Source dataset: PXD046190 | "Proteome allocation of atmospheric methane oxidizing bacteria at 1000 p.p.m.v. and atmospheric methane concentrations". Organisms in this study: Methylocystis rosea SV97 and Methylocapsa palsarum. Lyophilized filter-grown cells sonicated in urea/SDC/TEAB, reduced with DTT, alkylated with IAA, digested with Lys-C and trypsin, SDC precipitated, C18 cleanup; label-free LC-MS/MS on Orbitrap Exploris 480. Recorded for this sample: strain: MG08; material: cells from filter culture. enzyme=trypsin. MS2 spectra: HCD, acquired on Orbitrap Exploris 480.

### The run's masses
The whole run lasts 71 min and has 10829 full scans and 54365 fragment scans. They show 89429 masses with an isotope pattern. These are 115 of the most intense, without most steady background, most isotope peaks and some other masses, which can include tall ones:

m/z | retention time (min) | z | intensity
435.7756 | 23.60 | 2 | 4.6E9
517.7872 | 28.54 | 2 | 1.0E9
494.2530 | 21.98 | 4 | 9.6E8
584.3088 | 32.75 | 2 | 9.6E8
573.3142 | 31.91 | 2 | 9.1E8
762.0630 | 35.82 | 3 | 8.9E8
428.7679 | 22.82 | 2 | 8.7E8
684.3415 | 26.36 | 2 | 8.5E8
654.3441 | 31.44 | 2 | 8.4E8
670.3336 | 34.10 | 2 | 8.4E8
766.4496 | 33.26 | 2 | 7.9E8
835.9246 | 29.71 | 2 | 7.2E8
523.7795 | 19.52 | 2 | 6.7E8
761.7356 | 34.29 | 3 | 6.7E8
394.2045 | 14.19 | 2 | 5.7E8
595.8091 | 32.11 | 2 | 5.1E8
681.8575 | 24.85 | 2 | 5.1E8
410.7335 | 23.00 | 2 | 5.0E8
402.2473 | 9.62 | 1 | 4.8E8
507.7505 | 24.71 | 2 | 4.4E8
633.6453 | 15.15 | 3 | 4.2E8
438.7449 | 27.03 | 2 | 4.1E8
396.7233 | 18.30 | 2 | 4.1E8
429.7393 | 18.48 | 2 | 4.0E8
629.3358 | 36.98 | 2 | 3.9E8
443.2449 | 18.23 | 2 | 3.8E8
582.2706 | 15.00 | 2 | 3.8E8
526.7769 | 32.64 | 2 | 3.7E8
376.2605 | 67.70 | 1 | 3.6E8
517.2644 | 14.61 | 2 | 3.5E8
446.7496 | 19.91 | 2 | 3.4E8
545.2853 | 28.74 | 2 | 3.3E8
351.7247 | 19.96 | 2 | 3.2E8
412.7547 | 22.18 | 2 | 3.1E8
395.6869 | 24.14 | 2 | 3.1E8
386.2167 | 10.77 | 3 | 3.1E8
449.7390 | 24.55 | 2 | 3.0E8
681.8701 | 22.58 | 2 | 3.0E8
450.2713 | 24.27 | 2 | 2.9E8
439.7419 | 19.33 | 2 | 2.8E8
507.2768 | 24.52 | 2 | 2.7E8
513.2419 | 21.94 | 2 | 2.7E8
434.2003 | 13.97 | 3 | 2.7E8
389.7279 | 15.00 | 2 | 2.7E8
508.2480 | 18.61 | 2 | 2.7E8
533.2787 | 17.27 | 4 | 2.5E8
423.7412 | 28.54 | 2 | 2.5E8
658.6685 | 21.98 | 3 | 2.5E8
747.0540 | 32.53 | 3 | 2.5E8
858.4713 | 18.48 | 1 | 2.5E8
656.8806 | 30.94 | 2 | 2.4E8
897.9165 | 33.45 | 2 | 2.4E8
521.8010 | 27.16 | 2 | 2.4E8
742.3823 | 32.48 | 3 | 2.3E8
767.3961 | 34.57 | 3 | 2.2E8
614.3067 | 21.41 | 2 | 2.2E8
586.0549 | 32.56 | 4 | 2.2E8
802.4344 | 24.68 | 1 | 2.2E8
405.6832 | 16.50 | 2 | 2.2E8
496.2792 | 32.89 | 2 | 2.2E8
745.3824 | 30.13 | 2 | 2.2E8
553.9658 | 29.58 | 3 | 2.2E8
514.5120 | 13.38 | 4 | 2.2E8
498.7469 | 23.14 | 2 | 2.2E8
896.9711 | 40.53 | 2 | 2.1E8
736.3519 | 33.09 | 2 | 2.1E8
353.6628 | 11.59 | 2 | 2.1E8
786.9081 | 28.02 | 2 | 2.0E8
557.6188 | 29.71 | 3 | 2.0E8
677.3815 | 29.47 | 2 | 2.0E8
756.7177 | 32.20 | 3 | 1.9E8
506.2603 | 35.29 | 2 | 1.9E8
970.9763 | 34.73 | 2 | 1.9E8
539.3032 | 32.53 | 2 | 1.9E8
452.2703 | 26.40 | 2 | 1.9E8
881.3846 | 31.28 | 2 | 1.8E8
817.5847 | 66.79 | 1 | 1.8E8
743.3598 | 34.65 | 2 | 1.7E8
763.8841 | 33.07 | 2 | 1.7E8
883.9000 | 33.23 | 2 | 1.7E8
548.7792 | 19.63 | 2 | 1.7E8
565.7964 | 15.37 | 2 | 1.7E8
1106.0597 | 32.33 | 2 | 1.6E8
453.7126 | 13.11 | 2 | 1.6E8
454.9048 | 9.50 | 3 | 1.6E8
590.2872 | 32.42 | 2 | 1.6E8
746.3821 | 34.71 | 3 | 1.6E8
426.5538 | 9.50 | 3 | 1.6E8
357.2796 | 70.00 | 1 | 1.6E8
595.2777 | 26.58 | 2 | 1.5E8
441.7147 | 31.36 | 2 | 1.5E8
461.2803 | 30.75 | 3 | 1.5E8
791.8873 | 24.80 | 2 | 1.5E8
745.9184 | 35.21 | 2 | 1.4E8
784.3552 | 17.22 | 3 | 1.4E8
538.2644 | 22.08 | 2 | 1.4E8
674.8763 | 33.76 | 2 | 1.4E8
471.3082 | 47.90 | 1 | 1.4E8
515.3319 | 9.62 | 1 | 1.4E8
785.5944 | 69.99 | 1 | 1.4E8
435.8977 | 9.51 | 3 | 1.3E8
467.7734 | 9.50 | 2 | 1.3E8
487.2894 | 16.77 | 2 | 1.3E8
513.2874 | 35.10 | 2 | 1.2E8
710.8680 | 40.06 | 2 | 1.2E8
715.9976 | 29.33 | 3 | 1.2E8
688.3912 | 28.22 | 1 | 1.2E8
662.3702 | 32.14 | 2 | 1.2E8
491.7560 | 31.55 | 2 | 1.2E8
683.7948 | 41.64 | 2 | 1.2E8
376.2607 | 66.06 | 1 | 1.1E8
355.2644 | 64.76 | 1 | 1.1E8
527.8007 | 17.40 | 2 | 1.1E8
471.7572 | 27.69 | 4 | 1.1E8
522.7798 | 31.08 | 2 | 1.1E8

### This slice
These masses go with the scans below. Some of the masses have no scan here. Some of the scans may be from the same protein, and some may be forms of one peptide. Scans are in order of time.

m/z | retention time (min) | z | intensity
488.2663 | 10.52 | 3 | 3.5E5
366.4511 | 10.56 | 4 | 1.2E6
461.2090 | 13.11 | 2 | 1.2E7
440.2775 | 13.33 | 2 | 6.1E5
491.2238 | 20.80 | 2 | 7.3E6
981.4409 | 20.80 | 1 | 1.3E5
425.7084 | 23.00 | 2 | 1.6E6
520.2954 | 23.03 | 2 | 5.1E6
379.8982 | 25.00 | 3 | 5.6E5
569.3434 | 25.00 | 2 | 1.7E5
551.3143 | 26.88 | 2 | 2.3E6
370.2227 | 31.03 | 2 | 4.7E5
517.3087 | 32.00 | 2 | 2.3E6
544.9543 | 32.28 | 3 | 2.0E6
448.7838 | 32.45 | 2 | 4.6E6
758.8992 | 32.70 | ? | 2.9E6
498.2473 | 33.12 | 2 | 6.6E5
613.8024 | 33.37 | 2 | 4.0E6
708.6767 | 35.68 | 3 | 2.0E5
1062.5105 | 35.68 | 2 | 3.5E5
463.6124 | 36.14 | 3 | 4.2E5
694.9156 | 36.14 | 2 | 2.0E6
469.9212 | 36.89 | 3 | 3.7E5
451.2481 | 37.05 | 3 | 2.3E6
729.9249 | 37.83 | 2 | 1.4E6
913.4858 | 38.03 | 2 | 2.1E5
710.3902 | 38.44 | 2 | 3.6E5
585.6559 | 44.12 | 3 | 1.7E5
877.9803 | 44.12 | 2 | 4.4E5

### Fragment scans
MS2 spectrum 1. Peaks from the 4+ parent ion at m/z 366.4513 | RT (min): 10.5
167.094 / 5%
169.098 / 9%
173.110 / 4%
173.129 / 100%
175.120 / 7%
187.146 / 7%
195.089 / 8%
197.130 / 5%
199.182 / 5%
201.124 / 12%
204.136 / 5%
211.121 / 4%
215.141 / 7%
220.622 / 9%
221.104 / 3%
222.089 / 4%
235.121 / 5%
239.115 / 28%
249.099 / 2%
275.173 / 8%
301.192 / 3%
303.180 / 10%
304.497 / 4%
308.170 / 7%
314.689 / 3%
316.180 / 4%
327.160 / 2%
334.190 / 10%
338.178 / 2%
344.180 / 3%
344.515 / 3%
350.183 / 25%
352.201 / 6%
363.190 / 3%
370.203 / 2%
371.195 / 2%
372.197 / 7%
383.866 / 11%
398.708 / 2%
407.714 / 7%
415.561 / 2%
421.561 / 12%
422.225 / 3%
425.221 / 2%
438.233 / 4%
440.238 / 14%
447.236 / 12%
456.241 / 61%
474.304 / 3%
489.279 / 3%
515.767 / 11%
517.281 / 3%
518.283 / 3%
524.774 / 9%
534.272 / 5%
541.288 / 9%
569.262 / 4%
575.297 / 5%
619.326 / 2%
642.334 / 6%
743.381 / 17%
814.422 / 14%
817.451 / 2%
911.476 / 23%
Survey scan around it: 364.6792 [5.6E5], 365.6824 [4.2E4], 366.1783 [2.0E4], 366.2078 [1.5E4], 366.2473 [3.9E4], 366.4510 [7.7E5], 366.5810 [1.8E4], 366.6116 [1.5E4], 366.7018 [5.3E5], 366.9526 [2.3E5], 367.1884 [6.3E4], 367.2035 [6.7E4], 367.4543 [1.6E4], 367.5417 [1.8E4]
What each peak is: 175.120 y1 +R; 303.180 y2 +Q; 440.238 y3 +H; 220.622 y3^2+; 541.288 y4 +T; 642.334 y5 +T; 743.381 y6 +T; 372.197 y6^2+; 814.422 y7 +A; 407.714 y7^2+; 911.476 y8 +P; 456.241 y8^2+; 304.497 y8^3+; 524.774 y9^2+ +H; 350.183 y9^3+; 575.297 y10^2+ +T; 383.866 y10^3+; 421.561 y11^3+ +I; 201.124 b2 +SL; 363.190 y6-H2O^2+; 398.708 y7-H2O^2+; 447.236 y8-H2O^2+; 515.767 y9-H2O^2+; 316.180 b6-H2O^2+; 173.129 a2; 169.098 internal-PA; 187.146 internal-IT-CO; 197.130 internal-IT-H2O; 211.121 internal-TH-CO; 215.141 internal-IT; 221.104 internal-TH-H2O; 235.121 internal-HP; 239.115 internal-TH; 334.190 internal-ITH-H2O; 352.201 internal-ITH; 371.195 internal-PATT
Sequence: SLITHPATTTHQR (0.99)
Source protein: O-succinylhomoserine sulfhydrylase (metZ, A0A1I4B182)

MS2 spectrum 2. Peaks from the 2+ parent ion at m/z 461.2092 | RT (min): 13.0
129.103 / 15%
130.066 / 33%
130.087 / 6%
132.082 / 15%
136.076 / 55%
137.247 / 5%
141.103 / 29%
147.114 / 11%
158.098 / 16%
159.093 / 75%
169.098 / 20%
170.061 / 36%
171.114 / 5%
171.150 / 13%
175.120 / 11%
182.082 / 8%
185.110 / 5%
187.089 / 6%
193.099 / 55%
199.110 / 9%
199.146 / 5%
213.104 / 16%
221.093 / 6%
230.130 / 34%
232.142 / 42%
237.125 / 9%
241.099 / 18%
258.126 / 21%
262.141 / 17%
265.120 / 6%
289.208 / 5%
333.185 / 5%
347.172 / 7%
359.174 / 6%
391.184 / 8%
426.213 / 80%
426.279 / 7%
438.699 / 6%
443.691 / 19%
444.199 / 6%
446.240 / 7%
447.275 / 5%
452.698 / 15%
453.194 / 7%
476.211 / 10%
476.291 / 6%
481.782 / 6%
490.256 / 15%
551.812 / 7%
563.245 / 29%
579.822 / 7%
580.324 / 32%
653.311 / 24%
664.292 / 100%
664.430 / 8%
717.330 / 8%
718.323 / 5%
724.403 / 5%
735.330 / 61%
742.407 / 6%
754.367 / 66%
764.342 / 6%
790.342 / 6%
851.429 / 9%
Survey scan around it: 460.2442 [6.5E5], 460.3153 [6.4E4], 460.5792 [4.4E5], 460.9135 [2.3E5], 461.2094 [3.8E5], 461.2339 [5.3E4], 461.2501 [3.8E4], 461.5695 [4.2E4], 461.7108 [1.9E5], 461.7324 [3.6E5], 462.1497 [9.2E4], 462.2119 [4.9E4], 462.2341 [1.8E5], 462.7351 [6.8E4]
What each peak is: 175.120 y1 +R; 347.172 y2 +D(+57.02); 476.211 y3 +E; 563.245 y4 +S; 664.292 y5 +T; 735.330 y6 +A; 258.126 b2 +WA; 359.174 b3 +T; 717.330 y6-H2O; 230.130 a2; 452.698 precursor-NH3^2+; 159.093 immonium W
Sequence: WATSED(+57.02)R (0.60); WATSE(+57.02)DR (0.10)
Source protein: Lysine N6-hydroxylase (SAMN05444581_101401, A0A1I3W9K1), if the peptide is right

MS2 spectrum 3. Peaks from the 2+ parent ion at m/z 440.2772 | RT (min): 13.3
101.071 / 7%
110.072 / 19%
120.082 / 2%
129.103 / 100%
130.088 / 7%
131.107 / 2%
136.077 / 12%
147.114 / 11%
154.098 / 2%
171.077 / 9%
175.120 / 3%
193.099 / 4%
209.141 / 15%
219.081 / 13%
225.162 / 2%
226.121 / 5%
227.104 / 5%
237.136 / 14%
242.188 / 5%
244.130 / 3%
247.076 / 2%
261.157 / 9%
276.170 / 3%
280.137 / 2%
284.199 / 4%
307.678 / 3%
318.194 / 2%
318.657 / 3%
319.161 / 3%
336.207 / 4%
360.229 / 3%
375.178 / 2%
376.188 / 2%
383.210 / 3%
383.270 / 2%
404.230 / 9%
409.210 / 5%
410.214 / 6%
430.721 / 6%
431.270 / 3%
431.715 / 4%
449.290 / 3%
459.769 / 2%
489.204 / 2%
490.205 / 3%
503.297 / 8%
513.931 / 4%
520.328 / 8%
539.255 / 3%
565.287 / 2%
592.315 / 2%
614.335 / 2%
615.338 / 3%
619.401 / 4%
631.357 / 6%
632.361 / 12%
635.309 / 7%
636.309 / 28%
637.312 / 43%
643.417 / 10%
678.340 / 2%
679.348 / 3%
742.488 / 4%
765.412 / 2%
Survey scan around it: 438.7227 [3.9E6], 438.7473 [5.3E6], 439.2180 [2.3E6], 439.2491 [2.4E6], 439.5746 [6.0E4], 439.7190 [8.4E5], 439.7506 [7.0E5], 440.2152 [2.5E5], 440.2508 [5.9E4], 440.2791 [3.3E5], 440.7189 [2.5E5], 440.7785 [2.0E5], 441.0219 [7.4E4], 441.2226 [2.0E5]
What each peak is: 147.114 y1 +K; 261.157 y2 +N; 360.229 y3 +V; 431.270 y4 +A; 643.417 y6 +VL; 742.488 y7 +V; 237.136 b2 +HV; 336.207 b3 +V; 449.290 b4 +L; 520.328 b5 +A; 619.401 b6 +V; 129.103 y1-H2O; 130.088 y1-NH3; 244.130 y2-NH3; 318.194 b3-H2O; 209.141 a2; 284.199 internal-VLA; 383.270 internal-VVLA; 110.072 immonium H
Sequence: HVVLAVNK (0.99)
Source protein: Multifunctional fusion protein (cysC, A0A1I3YUY2)

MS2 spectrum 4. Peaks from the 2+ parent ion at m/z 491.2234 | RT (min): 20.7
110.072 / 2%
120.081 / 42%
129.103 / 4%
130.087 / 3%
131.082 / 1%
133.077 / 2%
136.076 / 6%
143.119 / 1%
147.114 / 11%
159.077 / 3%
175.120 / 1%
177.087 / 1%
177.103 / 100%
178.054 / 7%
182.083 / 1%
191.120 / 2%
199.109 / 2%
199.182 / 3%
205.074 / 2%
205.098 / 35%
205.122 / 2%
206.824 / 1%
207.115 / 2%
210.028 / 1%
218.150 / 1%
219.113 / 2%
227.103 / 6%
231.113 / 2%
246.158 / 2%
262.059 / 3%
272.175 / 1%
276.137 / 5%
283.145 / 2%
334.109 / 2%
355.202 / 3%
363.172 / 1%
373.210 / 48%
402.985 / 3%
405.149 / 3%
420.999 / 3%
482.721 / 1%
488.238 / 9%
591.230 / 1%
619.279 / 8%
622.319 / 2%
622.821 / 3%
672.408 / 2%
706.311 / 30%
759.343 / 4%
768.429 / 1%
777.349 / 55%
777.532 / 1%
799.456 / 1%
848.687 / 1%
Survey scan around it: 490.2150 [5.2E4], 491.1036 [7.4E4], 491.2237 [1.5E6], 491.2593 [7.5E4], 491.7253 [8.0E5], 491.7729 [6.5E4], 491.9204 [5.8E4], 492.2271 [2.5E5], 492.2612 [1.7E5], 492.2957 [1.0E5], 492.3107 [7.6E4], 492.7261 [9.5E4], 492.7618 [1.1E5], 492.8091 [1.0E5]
What each peak is: 147.114 y1 +K; 373.210 y3 +PE; 488.238 y4 +D; 619.279 y5 +M; 706.311 y6 +S; 777.349 y7 +A; 205.098 b2 +GF; 276.137 b3 +A; 363.172 b4 +S; 129.103 y1-H2O; 130.087 y1-NH3; 355.202 y3-H2O; 759.343 y7-H2O; 591.230 b6-H2O; 177.103 a2; 131.082 internal-AS-CO; 159.077 internal-AS; 191.120 internal-FA-CO; 199.109 internal-PE-CO; 219.113 internal-FA; 227.103 internal-PE; 334.109 internal-SMD; 405.149 internal-ASMD; 120.081 immonium F
Sequence: GFASMDPEK (0.99)
Source protein: Stress-induced acidophilic repeat motif-containing protein (SAMN05444581_107156, A0A1I3Z8M5)

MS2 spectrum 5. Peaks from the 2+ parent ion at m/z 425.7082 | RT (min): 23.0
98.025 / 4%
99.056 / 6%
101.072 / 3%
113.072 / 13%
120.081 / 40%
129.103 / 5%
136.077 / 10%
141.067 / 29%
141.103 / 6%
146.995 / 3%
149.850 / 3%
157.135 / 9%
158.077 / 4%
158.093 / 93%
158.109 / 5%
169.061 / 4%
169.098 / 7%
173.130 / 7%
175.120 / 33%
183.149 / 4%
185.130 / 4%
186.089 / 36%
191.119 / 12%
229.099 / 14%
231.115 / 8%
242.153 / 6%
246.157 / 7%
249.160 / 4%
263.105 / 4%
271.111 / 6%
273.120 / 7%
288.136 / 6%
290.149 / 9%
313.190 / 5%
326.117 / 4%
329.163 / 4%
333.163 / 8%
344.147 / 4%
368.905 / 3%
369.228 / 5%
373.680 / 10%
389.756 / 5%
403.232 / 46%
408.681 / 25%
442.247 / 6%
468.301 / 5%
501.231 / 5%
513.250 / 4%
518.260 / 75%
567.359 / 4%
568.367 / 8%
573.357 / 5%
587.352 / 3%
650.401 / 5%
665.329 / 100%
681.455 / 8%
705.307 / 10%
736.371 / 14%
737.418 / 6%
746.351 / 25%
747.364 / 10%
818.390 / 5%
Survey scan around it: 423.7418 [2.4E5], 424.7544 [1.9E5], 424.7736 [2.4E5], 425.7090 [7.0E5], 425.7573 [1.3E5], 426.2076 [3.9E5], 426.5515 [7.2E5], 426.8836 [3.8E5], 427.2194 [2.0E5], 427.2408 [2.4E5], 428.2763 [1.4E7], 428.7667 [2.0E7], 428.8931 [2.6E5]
What each peak is: 175.120 y1 +R; 290.149 y2 +D; 403.232 y3 +L; 518.260 y4 +D; 665.329 y5 +F; 736.371 y6 +A; 186.089 b2 +NA; 273.120 y2-NH3; 501.231 y4-NH3; 169.061 b2-NH3; 158.093 a2; 263.105 internal-FD; 344.147 internal-DLD; 120.081 immonium F
Sequence: NAFDLDR (0.99)
Source protein: GTPase, G3E family (SAMN05444581_11471, A0A1I4BFP9)

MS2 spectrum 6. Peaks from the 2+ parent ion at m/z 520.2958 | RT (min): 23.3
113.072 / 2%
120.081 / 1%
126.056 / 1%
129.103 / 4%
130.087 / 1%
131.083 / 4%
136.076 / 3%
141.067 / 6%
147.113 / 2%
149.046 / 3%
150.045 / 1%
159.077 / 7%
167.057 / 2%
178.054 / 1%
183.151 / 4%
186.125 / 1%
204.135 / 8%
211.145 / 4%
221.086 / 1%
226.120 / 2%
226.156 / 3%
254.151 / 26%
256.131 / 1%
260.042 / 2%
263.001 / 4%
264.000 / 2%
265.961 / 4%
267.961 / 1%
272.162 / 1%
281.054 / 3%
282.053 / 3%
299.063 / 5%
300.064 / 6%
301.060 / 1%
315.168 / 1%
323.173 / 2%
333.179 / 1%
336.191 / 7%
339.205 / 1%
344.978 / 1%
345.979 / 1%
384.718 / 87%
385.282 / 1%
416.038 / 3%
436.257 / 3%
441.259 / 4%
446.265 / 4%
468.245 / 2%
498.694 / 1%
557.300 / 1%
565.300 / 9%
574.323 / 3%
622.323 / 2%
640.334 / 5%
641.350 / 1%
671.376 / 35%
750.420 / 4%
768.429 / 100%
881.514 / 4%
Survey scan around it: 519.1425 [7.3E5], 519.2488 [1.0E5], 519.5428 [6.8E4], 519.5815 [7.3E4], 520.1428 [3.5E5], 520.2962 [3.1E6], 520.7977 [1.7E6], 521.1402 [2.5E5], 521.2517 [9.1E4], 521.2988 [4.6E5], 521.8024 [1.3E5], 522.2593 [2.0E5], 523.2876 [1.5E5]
What each peak is: 147.113 y1 +K; 204.135 y2 +G; 333.179 y3 +E; 446.265 y4 +I; 574.323 y5 +Q; 671.376 y6 +P; 336.191 y6^2+; 768.429 y7 +P; 384.718 y7^2+; 881.514 y8 +L; 441.259 y8^2+; 159.077 b2 +AS; 272.162 b3 +L; 129.103 y1-H2O; 130.087 y1-NH3; 186.125 y2-H2O; 315.168 y3-H2O; 557.300 y5-NH3; 750.420 y7-H2O; 141.067 b2-H2O; 254.151 b3-H2O; 131.083 a2; 183.151 internal-LP-CO; 211.145 internal-LP; 226.120 internal-PQ; 323.173 internal-PPQ; 339.205 internal-PQI; 436.257 internal-LPPQ; 468.245 internal-PQIE; 565.300 internal-PPQIE; 622.323 internal-PPQIEG
Sequence: ASLPPQIEGK (0.99)
Source protein: Parvulin-like PPIase (SAMN05444581_10932, A0A1I4A2M7)

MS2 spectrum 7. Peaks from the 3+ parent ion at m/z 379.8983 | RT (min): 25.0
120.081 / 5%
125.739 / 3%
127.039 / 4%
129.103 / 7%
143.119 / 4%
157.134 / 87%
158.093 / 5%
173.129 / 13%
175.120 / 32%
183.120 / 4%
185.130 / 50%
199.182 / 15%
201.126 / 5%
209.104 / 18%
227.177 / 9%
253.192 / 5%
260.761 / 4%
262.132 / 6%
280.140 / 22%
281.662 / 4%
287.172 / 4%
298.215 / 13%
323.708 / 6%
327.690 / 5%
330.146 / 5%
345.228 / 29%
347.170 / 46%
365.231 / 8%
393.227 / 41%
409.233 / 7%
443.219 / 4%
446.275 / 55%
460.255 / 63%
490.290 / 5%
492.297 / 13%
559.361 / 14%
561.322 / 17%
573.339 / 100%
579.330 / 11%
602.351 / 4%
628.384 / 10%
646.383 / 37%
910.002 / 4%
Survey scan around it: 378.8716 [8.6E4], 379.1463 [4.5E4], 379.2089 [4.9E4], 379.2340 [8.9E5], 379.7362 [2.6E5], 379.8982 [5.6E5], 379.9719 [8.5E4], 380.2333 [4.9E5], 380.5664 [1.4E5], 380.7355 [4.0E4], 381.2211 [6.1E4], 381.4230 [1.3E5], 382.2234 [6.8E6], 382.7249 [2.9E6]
What each peak is: 175.120 y1 +R; 345.228 y3 +GI; 446.275 y4 +T; 559.361 y5 +L; 209.104 b2 +HA; 280.140 b3 +A; 393.227 b4 +I; 492.297 b5 +V; 579.330 b6 +S; 158.093 y1-NH3; 628.384 y6-H2O; 262.132 b3-H2O; 561.322 b6-H2O; 365.231 a4
Sequence: HAAIVSLTGIR (0.99)
Source protein: Multifunctional fusion protein (cysC, A0A1I3YUY2)

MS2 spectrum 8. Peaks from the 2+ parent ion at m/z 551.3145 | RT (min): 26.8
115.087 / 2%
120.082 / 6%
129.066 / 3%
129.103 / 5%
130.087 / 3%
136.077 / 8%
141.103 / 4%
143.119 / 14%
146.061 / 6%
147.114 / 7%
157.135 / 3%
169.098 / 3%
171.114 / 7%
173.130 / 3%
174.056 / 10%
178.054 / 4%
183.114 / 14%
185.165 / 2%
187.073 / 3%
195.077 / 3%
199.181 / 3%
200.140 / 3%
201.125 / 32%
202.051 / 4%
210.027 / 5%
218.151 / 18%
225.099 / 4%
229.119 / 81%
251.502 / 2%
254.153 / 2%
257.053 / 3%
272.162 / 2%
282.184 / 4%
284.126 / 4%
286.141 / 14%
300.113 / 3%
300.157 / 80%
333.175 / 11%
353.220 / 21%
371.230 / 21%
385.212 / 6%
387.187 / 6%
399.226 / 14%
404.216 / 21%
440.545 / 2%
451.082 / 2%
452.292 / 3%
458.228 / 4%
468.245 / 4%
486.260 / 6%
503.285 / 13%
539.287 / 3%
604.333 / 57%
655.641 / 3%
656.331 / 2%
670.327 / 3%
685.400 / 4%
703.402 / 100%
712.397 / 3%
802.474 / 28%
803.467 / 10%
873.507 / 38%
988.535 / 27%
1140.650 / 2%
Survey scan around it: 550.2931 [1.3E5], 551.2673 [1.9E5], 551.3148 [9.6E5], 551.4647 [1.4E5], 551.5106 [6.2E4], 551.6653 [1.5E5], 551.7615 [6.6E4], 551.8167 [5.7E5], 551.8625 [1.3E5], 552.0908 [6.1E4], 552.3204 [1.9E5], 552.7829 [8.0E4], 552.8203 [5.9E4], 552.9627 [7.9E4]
What each peak is: 147.114 y1 +K; 218.151 y2 +A; 333.175 y3 +D; 404.216 y4 +A; 503.285 y5 +V; 604.333 y6 +T; 703.402 y7 +V; 802.474 y8 +V; 873.507 y9 +A; 988.535 y10 +D; 229.119 b2 +LD; 300.157 b3 +A; 399.226 b4 +V; 129.103 y1-H2O; 130.087 y1-NH3; 200.140 y2-H2O; 387.187 y4-NH3; 486.260 y5-NH3; 201.125 a2; 272.162 a3; 371.230 a4; 143.119 internal-AV-CO; 171.114 internal-AV; 187.073 internal-DA; 286.141 internal-DAV; 385.212 internal-DAVV
Sequence: LDAVVTVADAK (0.99)
Source protein: GTPase, G3E family (SAMN05444581_11471, A0A1I4BFP9)

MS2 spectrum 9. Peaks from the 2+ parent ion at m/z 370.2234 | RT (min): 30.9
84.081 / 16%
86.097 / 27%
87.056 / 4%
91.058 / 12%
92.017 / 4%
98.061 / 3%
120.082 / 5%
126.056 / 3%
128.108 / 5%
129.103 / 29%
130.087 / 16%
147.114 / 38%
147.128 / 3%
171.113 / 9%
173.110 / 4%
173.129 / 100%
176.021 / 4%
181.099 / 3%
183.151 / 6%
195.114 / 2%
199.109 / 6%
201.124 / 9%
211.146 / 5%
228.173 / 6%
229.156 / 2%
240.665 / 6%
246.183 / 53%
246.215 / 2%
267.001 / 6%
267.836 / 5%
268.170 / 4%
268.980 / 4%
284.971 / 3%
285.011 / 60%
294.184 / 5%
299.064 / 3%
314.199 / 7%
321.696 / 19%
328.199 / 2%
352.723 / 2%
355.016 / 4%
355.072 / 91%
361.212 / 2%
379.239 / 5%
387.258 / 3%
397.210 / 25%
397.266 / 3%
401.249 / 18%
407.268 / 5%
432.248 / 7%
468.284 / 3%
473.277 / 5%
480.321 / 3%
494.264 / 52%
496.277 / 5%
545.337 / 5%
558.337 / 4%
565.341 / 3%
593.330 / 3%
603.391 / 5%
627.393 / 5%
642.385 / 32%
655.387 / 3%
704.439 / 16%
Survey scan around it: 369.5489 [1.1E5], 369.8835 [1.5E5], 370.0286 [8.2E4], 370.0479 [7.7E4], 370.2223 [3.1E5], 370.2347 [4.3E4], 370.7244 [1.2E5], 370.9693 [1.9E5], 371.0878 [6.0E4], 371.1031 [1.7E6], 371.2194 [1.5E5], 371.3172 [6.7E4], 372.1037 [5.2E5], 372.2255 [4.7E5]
What each peak is: 147.114 y1 +K; 246.183 y2 +V; 361.212 y3 +D; 432.248 y4 +A; 545.337 y5 +L; 642.385 y6 +P; 321.696 y6^2+; 195.114 b2 +PP; 379.239 b4 +LA; 494.264 b5 +D; 593.330 b6 +V; 129.103 y1-H2O; 130.087 y1-NH3; 228.173 y2-H2O; 229.156 y2-NH3; 565.341 a6; 397.210 internal-PLAD; 496.277 internal-PLADV; 84.081 immonium K-NH3; 86.097 immonium L/I
Sequence: PPLADVK (0.99)
Source protein: Parvulin-like PPIase (SAMN05444581_10932, A0A1I4A2M7)

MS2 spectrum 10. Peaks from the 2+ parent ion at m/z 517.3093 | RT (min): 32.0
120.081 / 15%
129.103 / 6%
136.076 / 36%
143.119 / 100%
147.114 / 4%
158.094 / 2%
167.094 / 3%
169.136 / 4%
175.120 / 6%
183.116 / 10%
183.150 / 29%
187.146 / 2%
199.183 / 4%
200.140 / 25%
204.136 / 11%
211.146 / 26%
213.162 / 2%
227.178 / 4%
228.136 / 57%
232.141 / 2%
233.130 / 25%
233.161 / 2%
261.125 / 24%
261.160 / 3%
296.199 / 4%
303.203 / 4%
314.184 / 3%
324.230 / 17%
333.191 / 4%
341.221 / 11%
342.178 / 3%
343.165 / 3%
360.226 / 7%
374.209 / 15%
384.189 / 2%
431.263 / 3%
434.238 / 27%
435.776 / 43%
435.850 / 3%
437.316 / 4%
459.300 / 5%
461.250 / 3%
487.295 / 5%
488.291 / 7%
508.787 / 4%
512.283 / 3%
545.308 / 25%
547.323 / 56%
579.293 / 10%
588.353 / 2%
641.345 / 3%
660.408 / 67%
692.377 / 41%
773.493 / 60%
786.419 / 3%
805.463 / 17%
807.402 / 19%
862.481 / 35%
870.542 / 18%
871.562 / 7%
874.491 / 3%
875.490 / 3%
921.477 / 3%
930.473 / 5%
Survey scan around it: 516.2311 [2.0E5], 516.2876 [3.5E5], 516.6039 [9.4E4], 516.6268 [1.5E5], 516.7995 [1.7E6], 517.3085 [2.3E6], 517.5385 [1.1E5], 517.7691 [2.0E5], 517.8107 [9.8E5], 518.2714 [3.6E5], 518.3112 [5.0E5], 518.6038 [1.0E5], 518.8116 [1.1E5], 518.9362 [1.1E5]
What each peak is: 175.120 y1 +R; 232.141 y2 +G; 333.191 y3 +T; 434.238 y4 +T; 547.323 y5 +L; 660.408 y6 +L; 773.493 y7 +L; 870.542 y8 +P; 435.776 y8^2+; 261.125 b2 +YP; 374.209 b3 +L; 487.295 b4 +L; 158.094 y1-NH3; 233.130 a2; 459.300 a4; 183.150 internal-PL-CO; 199.183 internal-LL-CO; 211.146 internal-PL; 227.178 internal-LL; 324.230 internal-PLL; 437.316 internal-PLLL; 136.076 immonium Y
Sequence: YPLLLTTGR (0.99)
Source protein: Formate dehydrogenase subunit alpha (EHO51_03565, A0A3G8M1S4, Methylocystis rosea)

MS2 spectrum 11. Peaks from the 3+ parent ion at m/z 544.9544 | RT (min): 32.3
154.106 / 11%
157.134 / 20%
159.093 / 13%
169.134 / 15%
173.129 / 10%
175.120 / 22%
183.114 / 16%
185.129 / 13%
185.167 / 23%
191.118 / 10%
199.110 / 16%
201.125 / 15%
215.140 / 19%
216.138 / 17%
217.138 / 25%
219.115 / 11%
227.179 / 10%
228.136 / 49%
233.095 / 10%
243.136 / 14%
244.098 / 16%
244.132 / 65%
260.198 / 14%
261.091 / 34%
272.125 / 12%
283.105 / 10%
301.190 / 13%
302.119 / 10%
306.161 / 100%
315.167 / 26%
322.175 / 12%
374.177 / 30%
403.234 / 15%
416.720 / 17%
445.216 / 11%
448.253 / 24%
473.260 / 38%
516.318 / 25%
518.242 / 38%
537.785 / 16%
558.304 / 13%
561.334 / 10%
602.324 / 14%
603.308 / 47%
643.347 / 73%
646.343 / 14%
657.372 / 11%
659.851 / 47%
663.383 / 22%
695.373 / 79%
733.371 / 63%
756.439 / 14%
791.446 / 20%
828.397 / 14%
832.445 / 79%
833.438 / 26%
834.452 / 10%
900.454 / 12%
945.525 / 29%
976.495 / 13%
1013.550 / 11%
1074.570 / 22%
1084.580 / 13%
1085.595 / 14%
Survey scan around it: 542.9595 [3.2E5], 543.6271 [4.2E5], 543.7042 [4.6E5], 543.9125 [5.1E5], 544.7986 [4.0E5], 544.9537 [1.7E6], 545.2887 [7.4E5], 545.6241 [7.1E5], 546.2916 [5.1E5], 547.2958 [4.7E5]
What each peak is: 175.120 y1 +R; 306.161 y2 +M; 518.242 y4 +PD; 646.343 y5 +K; 733.371 y6 +S; 832.445 y7 +V; 416.720 y7^2+; 945.525 y8 +I; 473.260 y8^2+; 1074.570 y9 +E; 537.785 y9^2+; 603.308 y10^2+ +M; 659.851 y11^2+ +L; 695.373 y12^2+ +A; 244.132 b3 +SGV; 315.167 b4 +A; 558.304 b11^2+; 216.138 a3; 157.134 internal-AL-CO; 185.129 internal-AL; 215.140 internal-EI-CO; 228.136 internal-GVA; 243.136 internal-EI; 261.091 internal-ME; 374.177 internal-LME; 445.216 internal-ALME
Sequence: SGVALMEIVSKPDMR (0.99)
Source protein: Aspartyl/glutamyl-tRNA(Asn/Gln) amidotransferase subunit B (gatB, A0A1I3WQU3)

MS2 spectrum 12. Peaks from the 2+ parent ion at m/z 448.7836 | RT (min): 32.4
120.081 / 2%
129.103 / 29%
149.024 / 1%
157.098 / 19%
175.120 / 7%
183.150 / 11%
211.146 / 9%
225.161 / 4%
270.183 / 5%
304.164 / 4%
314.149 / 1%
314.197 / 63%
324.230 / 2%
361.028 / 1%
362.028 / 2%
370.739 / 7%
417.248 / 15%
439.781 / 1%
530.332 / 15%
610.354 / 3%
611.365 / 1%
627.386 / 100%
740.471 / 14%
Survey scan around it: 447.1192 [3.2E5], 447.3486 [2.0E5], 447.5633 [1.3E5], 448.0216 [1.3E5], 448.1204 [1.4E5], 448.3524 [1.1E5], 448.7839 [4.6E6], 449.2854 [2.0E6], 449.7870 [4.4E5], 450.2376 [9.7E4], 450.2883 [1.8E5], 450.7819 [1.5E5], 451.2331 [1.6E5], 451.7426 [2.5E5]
What each peak is: 175.120 y1 +R; 304.164 y2 +E; 417.248 y3 +I; 530.332 y4 +L; 627.386 y5 +P; 314.197 y5^2+; 740.471 y6 +L; 370.739 y6^2+; 157.098 b2 +GV; 270.183 b3 +L; 610.354 y5-NH3; 129.103 a2; 439.781 precursor-H2O^2+; 183.150 internal-LP-CO; 211.146 internal-LP; 324.230 internal-LPL
Sequence: GVLPLIER (0.99)
Source protein: Homospermidine synthase (SAMN05444581_109127, A0A1I4A7D2)

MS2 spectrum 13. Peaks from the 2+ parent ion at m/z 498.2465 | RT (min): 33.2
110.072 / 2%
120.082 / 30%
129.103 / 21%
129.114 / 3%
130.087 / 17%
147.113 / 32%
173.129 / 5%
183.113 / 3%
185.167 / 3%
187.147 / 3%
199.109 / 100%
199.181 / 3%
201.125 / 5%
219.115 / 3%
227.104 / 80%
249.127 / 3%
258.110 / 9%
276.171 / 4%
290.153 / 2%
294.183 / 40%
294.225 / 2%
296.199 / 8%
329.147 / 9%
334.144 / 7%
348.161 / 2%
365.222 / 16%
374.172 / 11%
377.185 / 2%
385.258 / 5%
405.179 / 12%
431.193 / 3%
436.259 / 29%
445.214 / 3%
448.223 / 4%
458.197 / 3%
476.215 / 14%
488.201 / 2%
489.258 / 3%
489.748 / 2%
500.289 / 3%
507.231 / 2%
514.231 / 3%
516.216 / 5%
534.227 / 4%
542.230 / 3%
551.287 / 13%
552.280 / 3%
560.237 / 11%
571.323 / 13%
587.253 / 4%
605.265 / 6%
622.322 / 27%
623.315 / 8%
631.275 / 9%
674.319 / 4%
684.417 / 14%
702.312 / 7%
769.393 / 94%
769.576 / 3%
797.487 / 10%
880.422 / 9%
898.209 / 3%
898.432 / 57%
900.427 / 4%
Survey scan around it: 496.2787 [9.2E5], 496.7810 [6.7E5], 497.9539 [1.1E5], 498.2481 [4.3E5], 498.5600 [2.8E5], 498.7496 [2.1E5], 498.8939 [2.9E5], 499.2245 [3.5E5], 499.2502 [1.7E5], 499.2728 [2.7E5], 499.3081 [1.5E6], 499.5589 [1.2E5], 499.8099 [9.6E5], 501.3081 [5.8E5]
What each peak is: 147.113 y1 +K; 294.183 y2 +F; 365.222 y3 +A; 436.259 y4 +A; 551.287 y5 +D; 622.322 y6 +A; 769.393 y7 +F; 898.432 y8 +E; 227.104 b2 +PE; 374.172 b3 +F; 445.214 b4 +A; 560.237 b5 +D; 631.275 b6 +A; 702.312 b7 +A; 129.103 y1-H2O; 130.087 y1-NH3; 276.171 y2-H2O; 880.422 y8-H2O; 542.230 b5-H2O; 199.109 a2; 674.319 a7; 219.115 internal-FA; 258.110 internal-ADA; 290.153 internal-AAF; 329.147 internal-ADAA; 334.144 internal-FAD; 405.179 internal-FADA; 120.082 immonium F
Sequence: PEFADAAFK (0.99)
Source protein: Parvulin-like PPIase (SAMN05444581_10932, A0A1I4A2M7)

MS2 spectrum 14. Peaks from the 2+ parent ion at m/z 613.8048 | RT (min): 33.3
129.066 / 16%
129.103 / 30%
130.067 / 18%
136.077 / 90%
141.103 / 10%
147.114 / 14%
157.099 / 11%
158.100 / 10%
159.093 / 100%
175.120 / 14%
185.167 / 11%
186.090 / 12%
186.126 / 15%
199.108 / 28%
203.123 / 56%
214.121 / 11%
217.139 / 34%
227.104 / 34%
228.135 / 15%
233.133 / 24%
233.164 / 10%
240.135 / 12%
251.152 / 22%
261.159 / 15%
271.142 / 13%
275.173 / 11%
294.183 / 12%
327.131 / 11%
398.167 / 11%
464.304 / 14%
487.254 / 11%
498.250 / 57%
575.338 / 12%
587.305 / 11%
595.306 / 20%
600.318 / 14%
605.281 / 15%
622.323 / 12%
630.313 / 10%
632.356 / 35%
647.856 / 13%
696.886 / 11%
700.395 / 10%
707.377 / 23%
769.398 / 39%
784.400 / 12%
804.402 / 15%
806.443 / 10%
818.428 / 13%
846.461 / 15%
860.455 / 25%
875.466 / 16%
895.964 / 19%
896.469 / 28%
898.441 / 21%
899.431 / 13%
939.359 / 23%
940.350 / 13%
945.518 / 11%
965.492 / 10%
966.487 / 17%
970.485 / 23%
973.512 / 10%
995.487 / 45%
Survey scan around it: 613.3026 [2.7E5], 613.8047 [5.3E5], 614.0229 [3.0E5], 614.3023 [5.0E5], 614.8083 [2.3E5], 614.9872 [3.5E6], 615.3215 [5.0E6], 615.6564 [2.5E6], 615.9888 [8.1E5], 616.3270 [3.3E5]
What each peak is: 147.114 y1 +K; 294.183 y2 +F; 622.323 y6; 769.398 y7 +F; 898.441 y8 +E; 995.487 y9 +P; 498.250 y9^2+; 129.103 y1-H2O; 203.123 a2
Sequence: MVPEFADAAFK with an M+1 precursor (0.99)
Source protein: Parvulin-like PPIase (SAMN05444581_10932, A0A1I4A2M7)

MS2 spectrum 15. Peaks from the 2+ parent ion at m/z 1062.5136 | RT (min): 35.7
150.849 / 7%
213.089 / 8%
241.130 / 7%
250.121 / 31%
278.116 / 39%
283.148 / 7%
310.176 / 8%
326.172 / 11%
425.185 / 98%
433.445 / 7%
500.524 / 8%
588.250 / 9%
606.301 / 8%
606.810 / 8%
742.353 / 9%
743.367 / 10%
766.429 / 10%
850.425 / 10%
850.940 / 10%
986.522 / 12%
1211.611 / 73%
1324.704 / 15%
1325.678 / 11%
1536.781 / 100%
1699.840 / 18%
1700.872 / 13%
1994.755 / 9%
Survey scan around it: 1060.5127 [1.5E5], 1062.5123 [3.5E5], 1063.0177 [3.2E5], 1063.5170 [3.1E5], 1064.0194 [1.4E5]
What each peak is: 310.176 y2 +YK; 1211.611 y10; 1324.704 y11 +L; 1536.781 y13 +PD; 1699.840 y14 +Y; 850.425 y14^2+; 278.116 b2 +NY; 425.185 b3 +F; 588.250 b4 +Y; 250.121 a2; 213.089 internal-PD; 326.172 internal-PDL
Sequence: NYFYPDLPQGYQISQYK (0.90)
Source protein: Aspartyl/glutamyl-tRNA(Asn/Gln) amidotransferase subunit B (gatB, A0A1I3WQU3)

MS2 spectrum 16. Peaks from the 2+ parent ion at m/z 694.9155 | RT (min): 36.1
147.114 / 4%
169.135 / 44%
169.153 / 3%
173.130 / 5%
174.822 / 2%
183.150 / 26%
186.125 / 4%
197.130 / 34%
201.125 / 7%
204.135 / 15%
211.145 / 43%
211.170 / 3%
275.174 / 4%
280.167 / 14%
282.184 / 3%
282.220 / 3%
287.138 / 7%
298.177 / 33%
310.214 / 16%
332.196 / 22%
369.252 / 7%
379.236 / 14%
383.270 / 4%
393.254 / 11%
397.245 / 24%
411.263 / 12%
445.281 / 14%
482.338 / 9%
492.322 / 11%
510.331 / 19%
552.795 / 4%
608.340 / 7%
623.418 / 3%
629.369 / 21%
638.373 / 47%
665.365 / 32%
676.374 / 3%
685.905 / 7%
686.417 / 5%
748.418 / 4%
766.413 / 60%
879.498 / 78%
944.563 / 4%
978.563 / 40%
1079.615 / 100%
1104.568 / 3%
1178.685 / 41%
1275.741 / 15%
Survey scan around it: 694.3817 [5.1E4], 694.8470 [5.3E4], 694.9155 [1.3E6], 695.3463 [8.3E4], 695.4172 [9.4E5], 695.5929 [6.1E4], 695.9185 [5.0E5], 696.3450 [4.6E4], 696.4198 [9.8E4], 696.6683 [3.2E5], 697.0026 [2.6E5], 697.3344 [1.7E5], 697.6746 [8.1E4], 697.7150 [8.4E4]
What each peak is: 147.114 y1 +K; 204.135 y2 +G; 275.174 y3 +A; 332.196 y4 +G; 445.281 y5 +L; 608.340 y6 +Y; 665.365 y7 +G; 766.413 y8 +T; 879.498 y9 +I; 978.563 y10 +V; 1079.615 y11 +T; 1178.685 y12 +V; 1275.741 y13 +P; 638.373 y13^2+; 211.145 b2 +IP; 310.214 b3 +V; 411.263 b4 +T; 510.331 b5 +V; 623.418 b6 +I; 186.125 y2-H2O; 629.369 y13-H2O^2+; 393.254 b4-H2O; 492.322 b5-H2O; 183.150 a2; 282.220 a3; 383.270 a4; 482.338 a5; 685.905 precursor-H2O^2+; 169.135 internal-PV-CO; 173.130 internal-VT-CO; 197.130 internal-PV; 201.125 internal-VT; 280.167 internal-PVT-H2O; 298.177 internal-PVT; 397.245 internal-PVTV
Sequence: IPVTVITGYLGAGK (0.50); IPVTVLTGYLGAGK (0.50)
Source protein: GTPase, G3E family (SAMN05444581_11471, A0A1I4BFP9)

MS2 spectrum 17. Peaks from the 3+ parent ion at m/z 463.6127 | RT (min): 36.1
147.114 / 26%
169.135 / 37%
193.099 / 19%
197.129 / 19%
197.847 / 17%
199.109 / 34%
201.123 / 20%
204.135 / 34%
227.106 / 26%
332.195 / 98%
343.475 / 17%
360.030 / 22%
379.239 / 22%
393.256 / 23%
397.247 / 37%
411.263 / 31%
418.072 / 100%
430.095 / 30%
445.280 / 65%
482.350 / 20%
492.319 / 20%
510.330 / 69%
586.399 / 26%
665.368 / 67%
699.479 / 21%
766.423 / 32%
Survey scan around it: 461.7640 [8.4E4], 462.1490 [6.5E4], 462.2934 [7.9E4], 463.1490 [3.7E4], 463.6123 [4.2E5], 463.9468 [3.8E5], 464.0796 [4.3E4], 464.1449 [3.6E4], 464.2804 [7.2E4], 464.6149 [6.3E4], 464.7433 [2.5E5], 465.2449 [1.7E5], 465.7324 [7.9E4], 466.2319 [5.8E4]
What each peak is: 147.114 y1 +K; 204.135 y2 +G; 332.195 y4 +GA; 445.280 y5 +L; 665.368 y7 +GY; 766.423 y8 +T; 411.263 b4; 510.330 b5 +V; 393.256 b4-H2O; 492.319 b5-H2O; 169.135 internal-PV-CO; 197.129 internal-PV; 201.123 internal-VT; 397.247 internal-PVTV
Sequence: IPVTVITGYLGAGK (0.50); IPVTVLTGYLGAGK (0.50)
Source protein: GTPase, G3E family (SAMN05444581_11471, A0A1I4BFP9)

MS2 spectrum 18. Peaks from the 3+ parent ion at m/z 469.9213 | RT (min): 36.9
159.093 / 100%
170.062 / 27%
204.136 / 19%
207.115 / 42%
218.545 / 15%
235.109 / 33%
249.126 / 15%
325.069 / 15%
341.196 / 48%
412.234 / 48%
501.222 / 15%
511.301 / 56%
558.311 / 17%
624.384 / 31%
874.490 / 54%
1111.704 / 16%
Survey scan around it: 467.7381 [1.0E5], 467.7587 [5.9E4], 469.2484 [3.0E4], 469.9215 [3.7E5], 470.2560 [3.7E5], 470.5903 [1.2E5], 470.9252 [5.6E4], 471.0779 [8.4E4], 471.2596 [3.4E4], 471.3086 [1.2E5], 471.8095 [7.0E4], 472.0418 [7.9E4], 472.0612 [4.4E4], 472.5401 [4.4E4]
What each peak is: 341.196 y2 +H(+57.02)K; 412.234 y3 +A; 511.301 y4 +V; 624.384 y5 +L; 874.490 y7 +SY; 207.115 internal-SF-CO; 235.109 internal-SF; 159.093 immonium W
Sequence: WSFLSYLVAH(+57.02)K (0.40); WSFLSYLVAHK(+57.02) (0.35)
Source protein: Lysine N6-hydroxylase (SAMN05444581_101401, A0A1I3W9K1), if the peptide is right

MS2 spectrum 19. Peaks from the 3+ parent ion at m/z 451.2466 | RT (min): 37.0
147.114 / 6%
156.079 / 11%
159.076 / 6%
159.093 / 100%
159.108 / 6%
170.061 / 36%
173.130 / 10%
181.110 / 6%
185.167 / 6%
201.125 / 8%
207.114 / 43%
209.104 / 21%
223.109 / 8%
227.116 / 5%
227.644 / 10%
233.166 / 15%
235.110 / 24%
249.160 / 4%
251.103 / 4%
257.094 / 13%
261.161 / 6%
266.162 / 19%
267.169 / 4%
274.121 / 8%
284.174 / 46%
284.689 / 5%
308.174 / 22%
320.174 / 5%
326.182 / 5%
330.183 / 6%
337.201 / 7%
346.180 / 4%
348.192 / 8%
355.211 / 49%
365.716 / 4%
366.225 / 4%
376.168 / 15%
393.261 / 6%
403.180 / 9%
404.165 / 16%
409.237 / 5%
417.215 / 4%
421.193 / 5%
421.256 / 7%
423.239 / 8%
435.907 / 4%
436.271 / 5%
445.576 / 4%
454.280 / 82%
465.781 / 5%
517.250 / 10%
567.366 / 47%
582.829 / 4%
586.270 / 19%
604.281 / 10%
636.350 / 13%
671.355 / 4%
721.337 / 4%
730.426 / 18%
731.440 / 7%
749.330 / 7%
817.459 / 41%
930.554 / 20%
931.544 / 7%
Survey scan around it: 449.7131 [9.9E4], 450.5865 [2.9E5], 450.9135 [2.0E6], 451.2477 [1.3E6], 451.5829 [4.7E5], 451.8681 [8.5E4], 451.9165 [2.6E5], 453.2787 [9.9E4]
What each peak is: 147.114 y1 +K; 284.174 y2 +H; 355.211 y3 +A; 454.280 y4 +V; 227.644 y4^2+; 567.366 y5 +L; 730.426 y6 +Y; 365.716 y6^2+; 817.459 y7 +S; 409.237 y7^2+; 930.554 y8 +L; 465.781 y8^2+; 582.829 y10^2+ +SF; 274.121 b2 +WS; 421.193 b3 +F; 266.162 y2-H2O; 337.201 y3-H2O; 436.271 y4-H2O; 403.180 b3-H2O; 173.130 internal-LS-CO; 181.110 internal-AH-CO; 201.125 internal-LS; 207.114 internal-SF-CO; 209.104 internal-AH; 223.109 internal-SY-CO; 233.166 internal-FL-CO; 235.110 internal-SF; 251.103 internal-SY; 261.161 internal-FL; 308.174 internal-VAH; 330.183 internal-SFL-H2O; 348.192 internal-SFL; 421.256 internal-LVAH; 159.093 immonium W
Sequence: WSFLSYLVAHK with an M+1 precursor (0.99)
Source protein: Lysine N6-hydroxylase (SAMN05444581_101401, A0A1I3W9K1)

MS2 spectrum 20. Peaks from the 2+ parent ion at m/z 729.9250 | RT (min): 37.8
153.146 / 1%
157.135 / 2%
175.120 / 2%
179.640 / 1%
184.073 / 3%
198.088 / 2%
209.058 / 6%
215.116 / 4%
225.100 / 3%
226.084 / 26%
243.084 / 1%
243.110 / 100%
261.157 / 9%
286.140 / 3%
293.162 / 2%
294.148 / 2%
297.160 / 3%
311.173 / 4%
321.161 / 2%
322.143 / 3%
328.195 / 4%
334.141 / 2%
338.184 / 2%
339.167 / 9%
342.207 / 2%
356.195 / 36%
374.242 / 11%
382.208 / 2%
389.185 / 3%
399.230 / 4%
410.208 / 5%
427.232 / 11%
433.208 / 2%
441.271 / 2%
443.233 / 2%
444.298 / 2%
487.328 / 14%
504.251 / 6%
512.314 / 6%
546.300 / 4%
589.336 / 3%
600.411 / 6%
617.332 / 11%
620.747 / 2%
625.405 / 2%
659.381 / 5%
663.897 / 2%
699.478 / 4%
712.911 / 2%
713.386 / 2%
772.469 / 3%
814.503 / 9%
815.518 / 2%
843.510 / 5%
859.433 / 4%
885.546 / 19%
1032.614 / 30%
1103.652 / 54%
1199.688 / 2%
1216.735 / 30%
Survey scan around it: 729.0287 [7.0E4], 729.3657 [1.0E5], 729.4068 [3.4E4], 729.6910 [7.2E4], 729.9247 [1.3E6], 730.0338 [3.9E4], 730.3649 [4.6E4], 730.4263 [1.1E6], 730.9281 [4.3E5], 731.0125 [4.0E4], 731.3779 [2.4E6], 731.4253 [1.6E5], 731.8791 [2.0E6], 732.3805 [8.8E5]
What each peak is: 261.157 y2 +NK; 374.242 y3 +L; 487.328 y4 +I; 600.411 y5 +I; 699.478 y6 +V; 814.503 y7 +D; 885.546 y8 +A; 1032.614 y9 +F; 1103.652 y10 +A; 1216.735 y11 +I; 243.110 b2 +NQ; 356.195 b3 +I; 427.232 b4 +A; 859.433 b8; 663.897 y12-H2O^2+; 225.100 b2-H2O; 226.084 b2-NH3; 338.184 b3-H2O; 339.167 b3-NH3; 410.208 b4-NH3; 215.116 a2; 286.140 internal-ADV; 334.141 internal-FAD; 433.208 internal-FADV; 441.271 internal-DVII
Sequence: NQIAFADVIILNK (0.99)
Source protein: GTPase, G3E family (SAMN05444581_11471, A0A1I4BFP9)

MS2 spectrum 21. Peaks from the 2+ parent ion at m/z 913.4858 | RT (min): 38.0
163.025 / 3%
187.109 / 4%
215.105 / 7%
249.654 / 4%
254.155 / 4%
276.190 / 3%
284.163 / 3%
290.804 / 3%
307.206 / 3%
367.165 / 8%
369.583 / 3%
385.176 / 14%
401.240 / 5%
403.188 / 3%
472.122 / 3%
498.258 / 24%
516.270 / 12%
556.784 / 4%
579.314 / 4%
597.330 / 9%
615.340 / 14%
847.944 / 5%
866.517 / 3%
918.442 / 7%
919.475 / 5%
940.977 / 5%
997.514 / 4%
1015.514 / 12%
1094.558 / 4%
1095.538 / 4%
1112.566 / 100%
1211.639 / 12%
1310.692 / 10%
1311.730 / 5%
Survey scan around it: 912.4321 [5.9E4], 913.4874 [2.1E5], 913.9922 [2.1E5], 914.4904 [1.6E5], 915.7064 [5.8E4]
What each peak is: 1015.514 y9; 1112.566 y10 +P; 556.784 y10^2+; 1211.639 y11 +V; 1310.692 y12 +V; 215.105 b2 +DV; 403.188 b4 +ST; 516.270 b5 +I; 615.340 b6 +V; 1095.538 y10-NH3; 385.176 b4-H2O; 498.258 b5-H2O; 597.330 b6-H2O; 187.109 a2; 401.240 internal-VSTI
Sequence: DVSTIVVPPPQMVANMK (0.90)
Source protein: Nitrate/nitrite transport system substrate-binding protein (SAMN05444581_11813, A0A1I4C5M3)

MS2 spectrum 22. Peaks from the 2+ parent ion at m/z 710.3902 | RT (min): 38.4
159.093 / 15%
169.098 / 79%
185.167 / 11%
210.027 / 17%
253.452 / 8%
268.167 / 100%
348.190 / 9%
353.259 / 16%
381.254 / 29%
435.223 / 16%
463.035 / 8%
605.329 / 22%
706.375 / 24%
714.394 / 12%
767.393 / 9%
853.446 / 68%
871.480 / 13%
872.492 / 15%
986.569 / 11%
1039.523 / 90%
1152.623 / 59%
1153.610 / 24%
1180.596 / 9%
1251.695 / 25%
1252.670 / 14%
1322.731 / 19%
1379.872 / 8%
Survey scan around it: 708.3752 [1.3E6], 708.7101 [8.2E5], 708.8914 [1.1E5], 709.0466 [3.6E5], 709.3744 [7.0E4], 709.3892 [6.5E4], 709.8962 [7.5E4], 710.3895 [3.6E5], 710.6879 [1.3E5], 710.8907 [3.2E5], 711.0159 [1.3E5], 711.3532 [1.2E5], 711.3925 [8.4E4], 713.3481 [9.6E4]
What each peak is: 348.190 y4; 435.223 y5 +S; 605.329 y7 +GL; 706.375 y8 +T; 853.446 y9 +F; 1039.523 y10 +W; 1152.623 y11 +L; 1251.695 y12 +V; 1322.731 y13 +A; 169.098 b2 +PA; 268.167 b3 +V; 381.254 b4 +L; 714.394 b6 +WF; 353.259 a4; 159.093 immonium W
Sequence: PAVLWFTGLSGSGK (0.99)
Source protein: Multifunctional fusion protein (cysC, A0A1I3YUY2)

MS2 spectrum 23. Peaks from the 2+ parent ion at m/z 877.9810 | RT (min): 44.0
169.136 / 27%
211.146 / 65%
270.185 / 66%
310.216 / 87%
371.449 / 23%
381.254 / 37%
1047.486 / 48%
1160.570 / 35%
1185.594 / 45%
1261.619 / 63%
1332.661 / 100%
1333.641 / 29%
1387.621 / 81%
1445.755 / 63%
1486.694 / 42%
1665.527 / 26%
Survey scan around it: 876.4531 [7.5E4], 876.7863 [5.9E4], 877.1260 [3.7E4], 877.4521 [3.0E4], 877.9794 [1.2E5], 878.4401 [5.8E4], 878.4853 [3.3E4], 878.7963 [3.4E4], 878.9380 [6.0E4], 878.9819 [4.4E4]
What each peak is: 1047.486 y9; 1160.570 y10 +L; 1261.619 y11 +T; 1332.661 y12 +A; 1445.755 y13 +I; 211.146 b2 +LP; 310.216 b3 +V; 381.254 internal-PVIA
Sequence: LPVIATLEDLDEDALK (0.90)
Source protein: ATP-dependent Clp protease ATP-binding subunit ClpX (clpX, A0A3G8M7D3, Methylocystis rosea)

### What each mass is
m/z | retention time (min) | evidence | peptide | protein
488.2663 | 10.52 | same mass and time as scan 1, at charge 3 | SLITHPATTTHQR | metZ
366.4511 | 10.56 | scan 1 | SLITHPATTTHQR | metZ
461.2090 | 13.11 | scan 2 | WATSED(+57.02)R (uncertain) | Lysine N6-hydroxylase (A0A1I3W9K1), if the peptide is right
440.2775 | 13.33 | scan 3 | HVVLAVNK | cysC
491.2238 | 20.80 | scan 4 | GFASMDPEK | Stress-induced acidophilic repeat motif-containing protein (A0A1I3Z8M5)
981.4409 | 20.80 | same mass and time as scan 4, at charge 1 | GFASMDPEK | Stress-induced acidophilic repeat motif-containing protein (A0A1I3Z8M5)
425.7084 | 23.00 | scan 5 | NAFDLDR | GTPase, G3E family (A0A1I4BFP9)
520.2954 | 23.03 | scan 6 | ASLPPQIEGK | Parvulin-like PPIase (A0A1I4A2M7)
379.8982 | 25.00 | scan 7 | HAAIVSLTGIR | cysC
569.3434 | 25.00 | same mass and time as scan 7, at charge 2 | HAAIVSLTGIR | cysC
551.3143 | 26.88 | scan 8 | LDAVVTVADAK | GTPase, G3E family (A0A1I4BFP9)
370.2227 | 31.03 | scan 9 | PPLADVK | Parvulin-like PPIase (A0A1I4A2M7)
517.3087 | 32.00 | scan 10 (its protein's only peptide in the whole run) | YPLLLTTGR | Formate dehydrogenase subunit alpha (A0A3G8M1S4) (rests on one peptide)
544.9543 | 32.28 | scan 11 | SGVALMEIVSKPDMR | gatB
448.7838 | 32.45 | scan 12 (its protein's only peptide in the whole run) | GVLPLIER | Homospermidine synthase (A0A1I4A7D2) (rests on one peptide)
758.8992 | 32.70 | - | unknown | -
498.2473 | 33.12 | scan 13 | PEFADAAFK | Parvulin-like PPIase (A0A1I4A2M7)
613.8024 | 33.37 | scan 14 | MVPEFADAAFK with an M+1 precursor | Parvulin-like PPIase (A0A1I4A2M7)
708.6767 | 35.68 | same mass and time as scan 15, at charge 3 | NYFYPDLPQGYQISQYK | gatB
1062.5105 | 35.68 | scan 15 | NYFYPDLPQGYQISQYK | gatB
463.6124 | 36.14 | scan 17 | IPVTVITGYLGAGK (I or L uncertain) | GTPase, G3E family (A0A1I4BFP9)
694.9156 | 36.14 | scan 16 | IPVTVITGYLGAGK (I or L uncertain) | GTPase, G3E family (A0A1I4BFP9)
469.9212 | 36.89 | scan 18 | WSFLSYLVAH(+57.02)K (only a guess) | Lysine N6-hydroxylase (A0A1I3W9K1), if the peptide is right
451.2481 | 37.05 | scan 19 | WSFLSYLVAHK with an M+1 precursor | Lysine N6-hydroxylase (A0A1I3W9K1)
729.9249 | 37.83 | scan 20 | NQIAFADVIILNK | GTPase, G3E family (A0A1I4BFP9)
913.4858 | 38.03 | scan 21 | DVSTIVVPPPQMVANMK | Nitrate/nitrite transport system substrate-binding protein (A0A1I4C5M3)
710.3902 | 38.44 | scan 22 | PAVLWFTGLSGSGK | cysC
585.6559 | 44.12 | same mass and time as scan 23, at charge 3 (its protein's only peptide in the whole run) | LPVIATLEDLDEDALK | clpX (rests on one peptide)
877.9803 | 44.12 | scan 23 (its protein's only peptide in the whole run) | LPVIATLEDLDEDALK | clpX (rests on one peptide)

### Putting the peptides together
- Scans 3, 7 and 22: 3 peptides of Multifunctional fusion protein (cysC, A0A1I3YUY2). These scans cover residues 146-164 and 458-471 of its 641 residues.
- Scans 5, 8, 16, 17 and 20: 4 peptides of GTPase, G3E family (SAMN05444581_11471, A0A1I4BFP9). These scans cover residues 5-18, 120-130, 144-156 and 198-204 of its 348 residues.
- Scans 6, 9, 13 and 14: 4 peptides of Parvulin-like PPIase (SAMN05444581_10932, A0A1I4A2M7). These scans cover residues 58-67, 197-207 and 237-243 of its 289 residues.
- Scans 11 and 15: 2 peptides of Aspartyl/glutamyl-tRNA(Asn/Gln) amidotransferase subunit B (gatB, A0A1I3WQU3). These scans cover residues 95-111 and 162-176 of its 495 residues.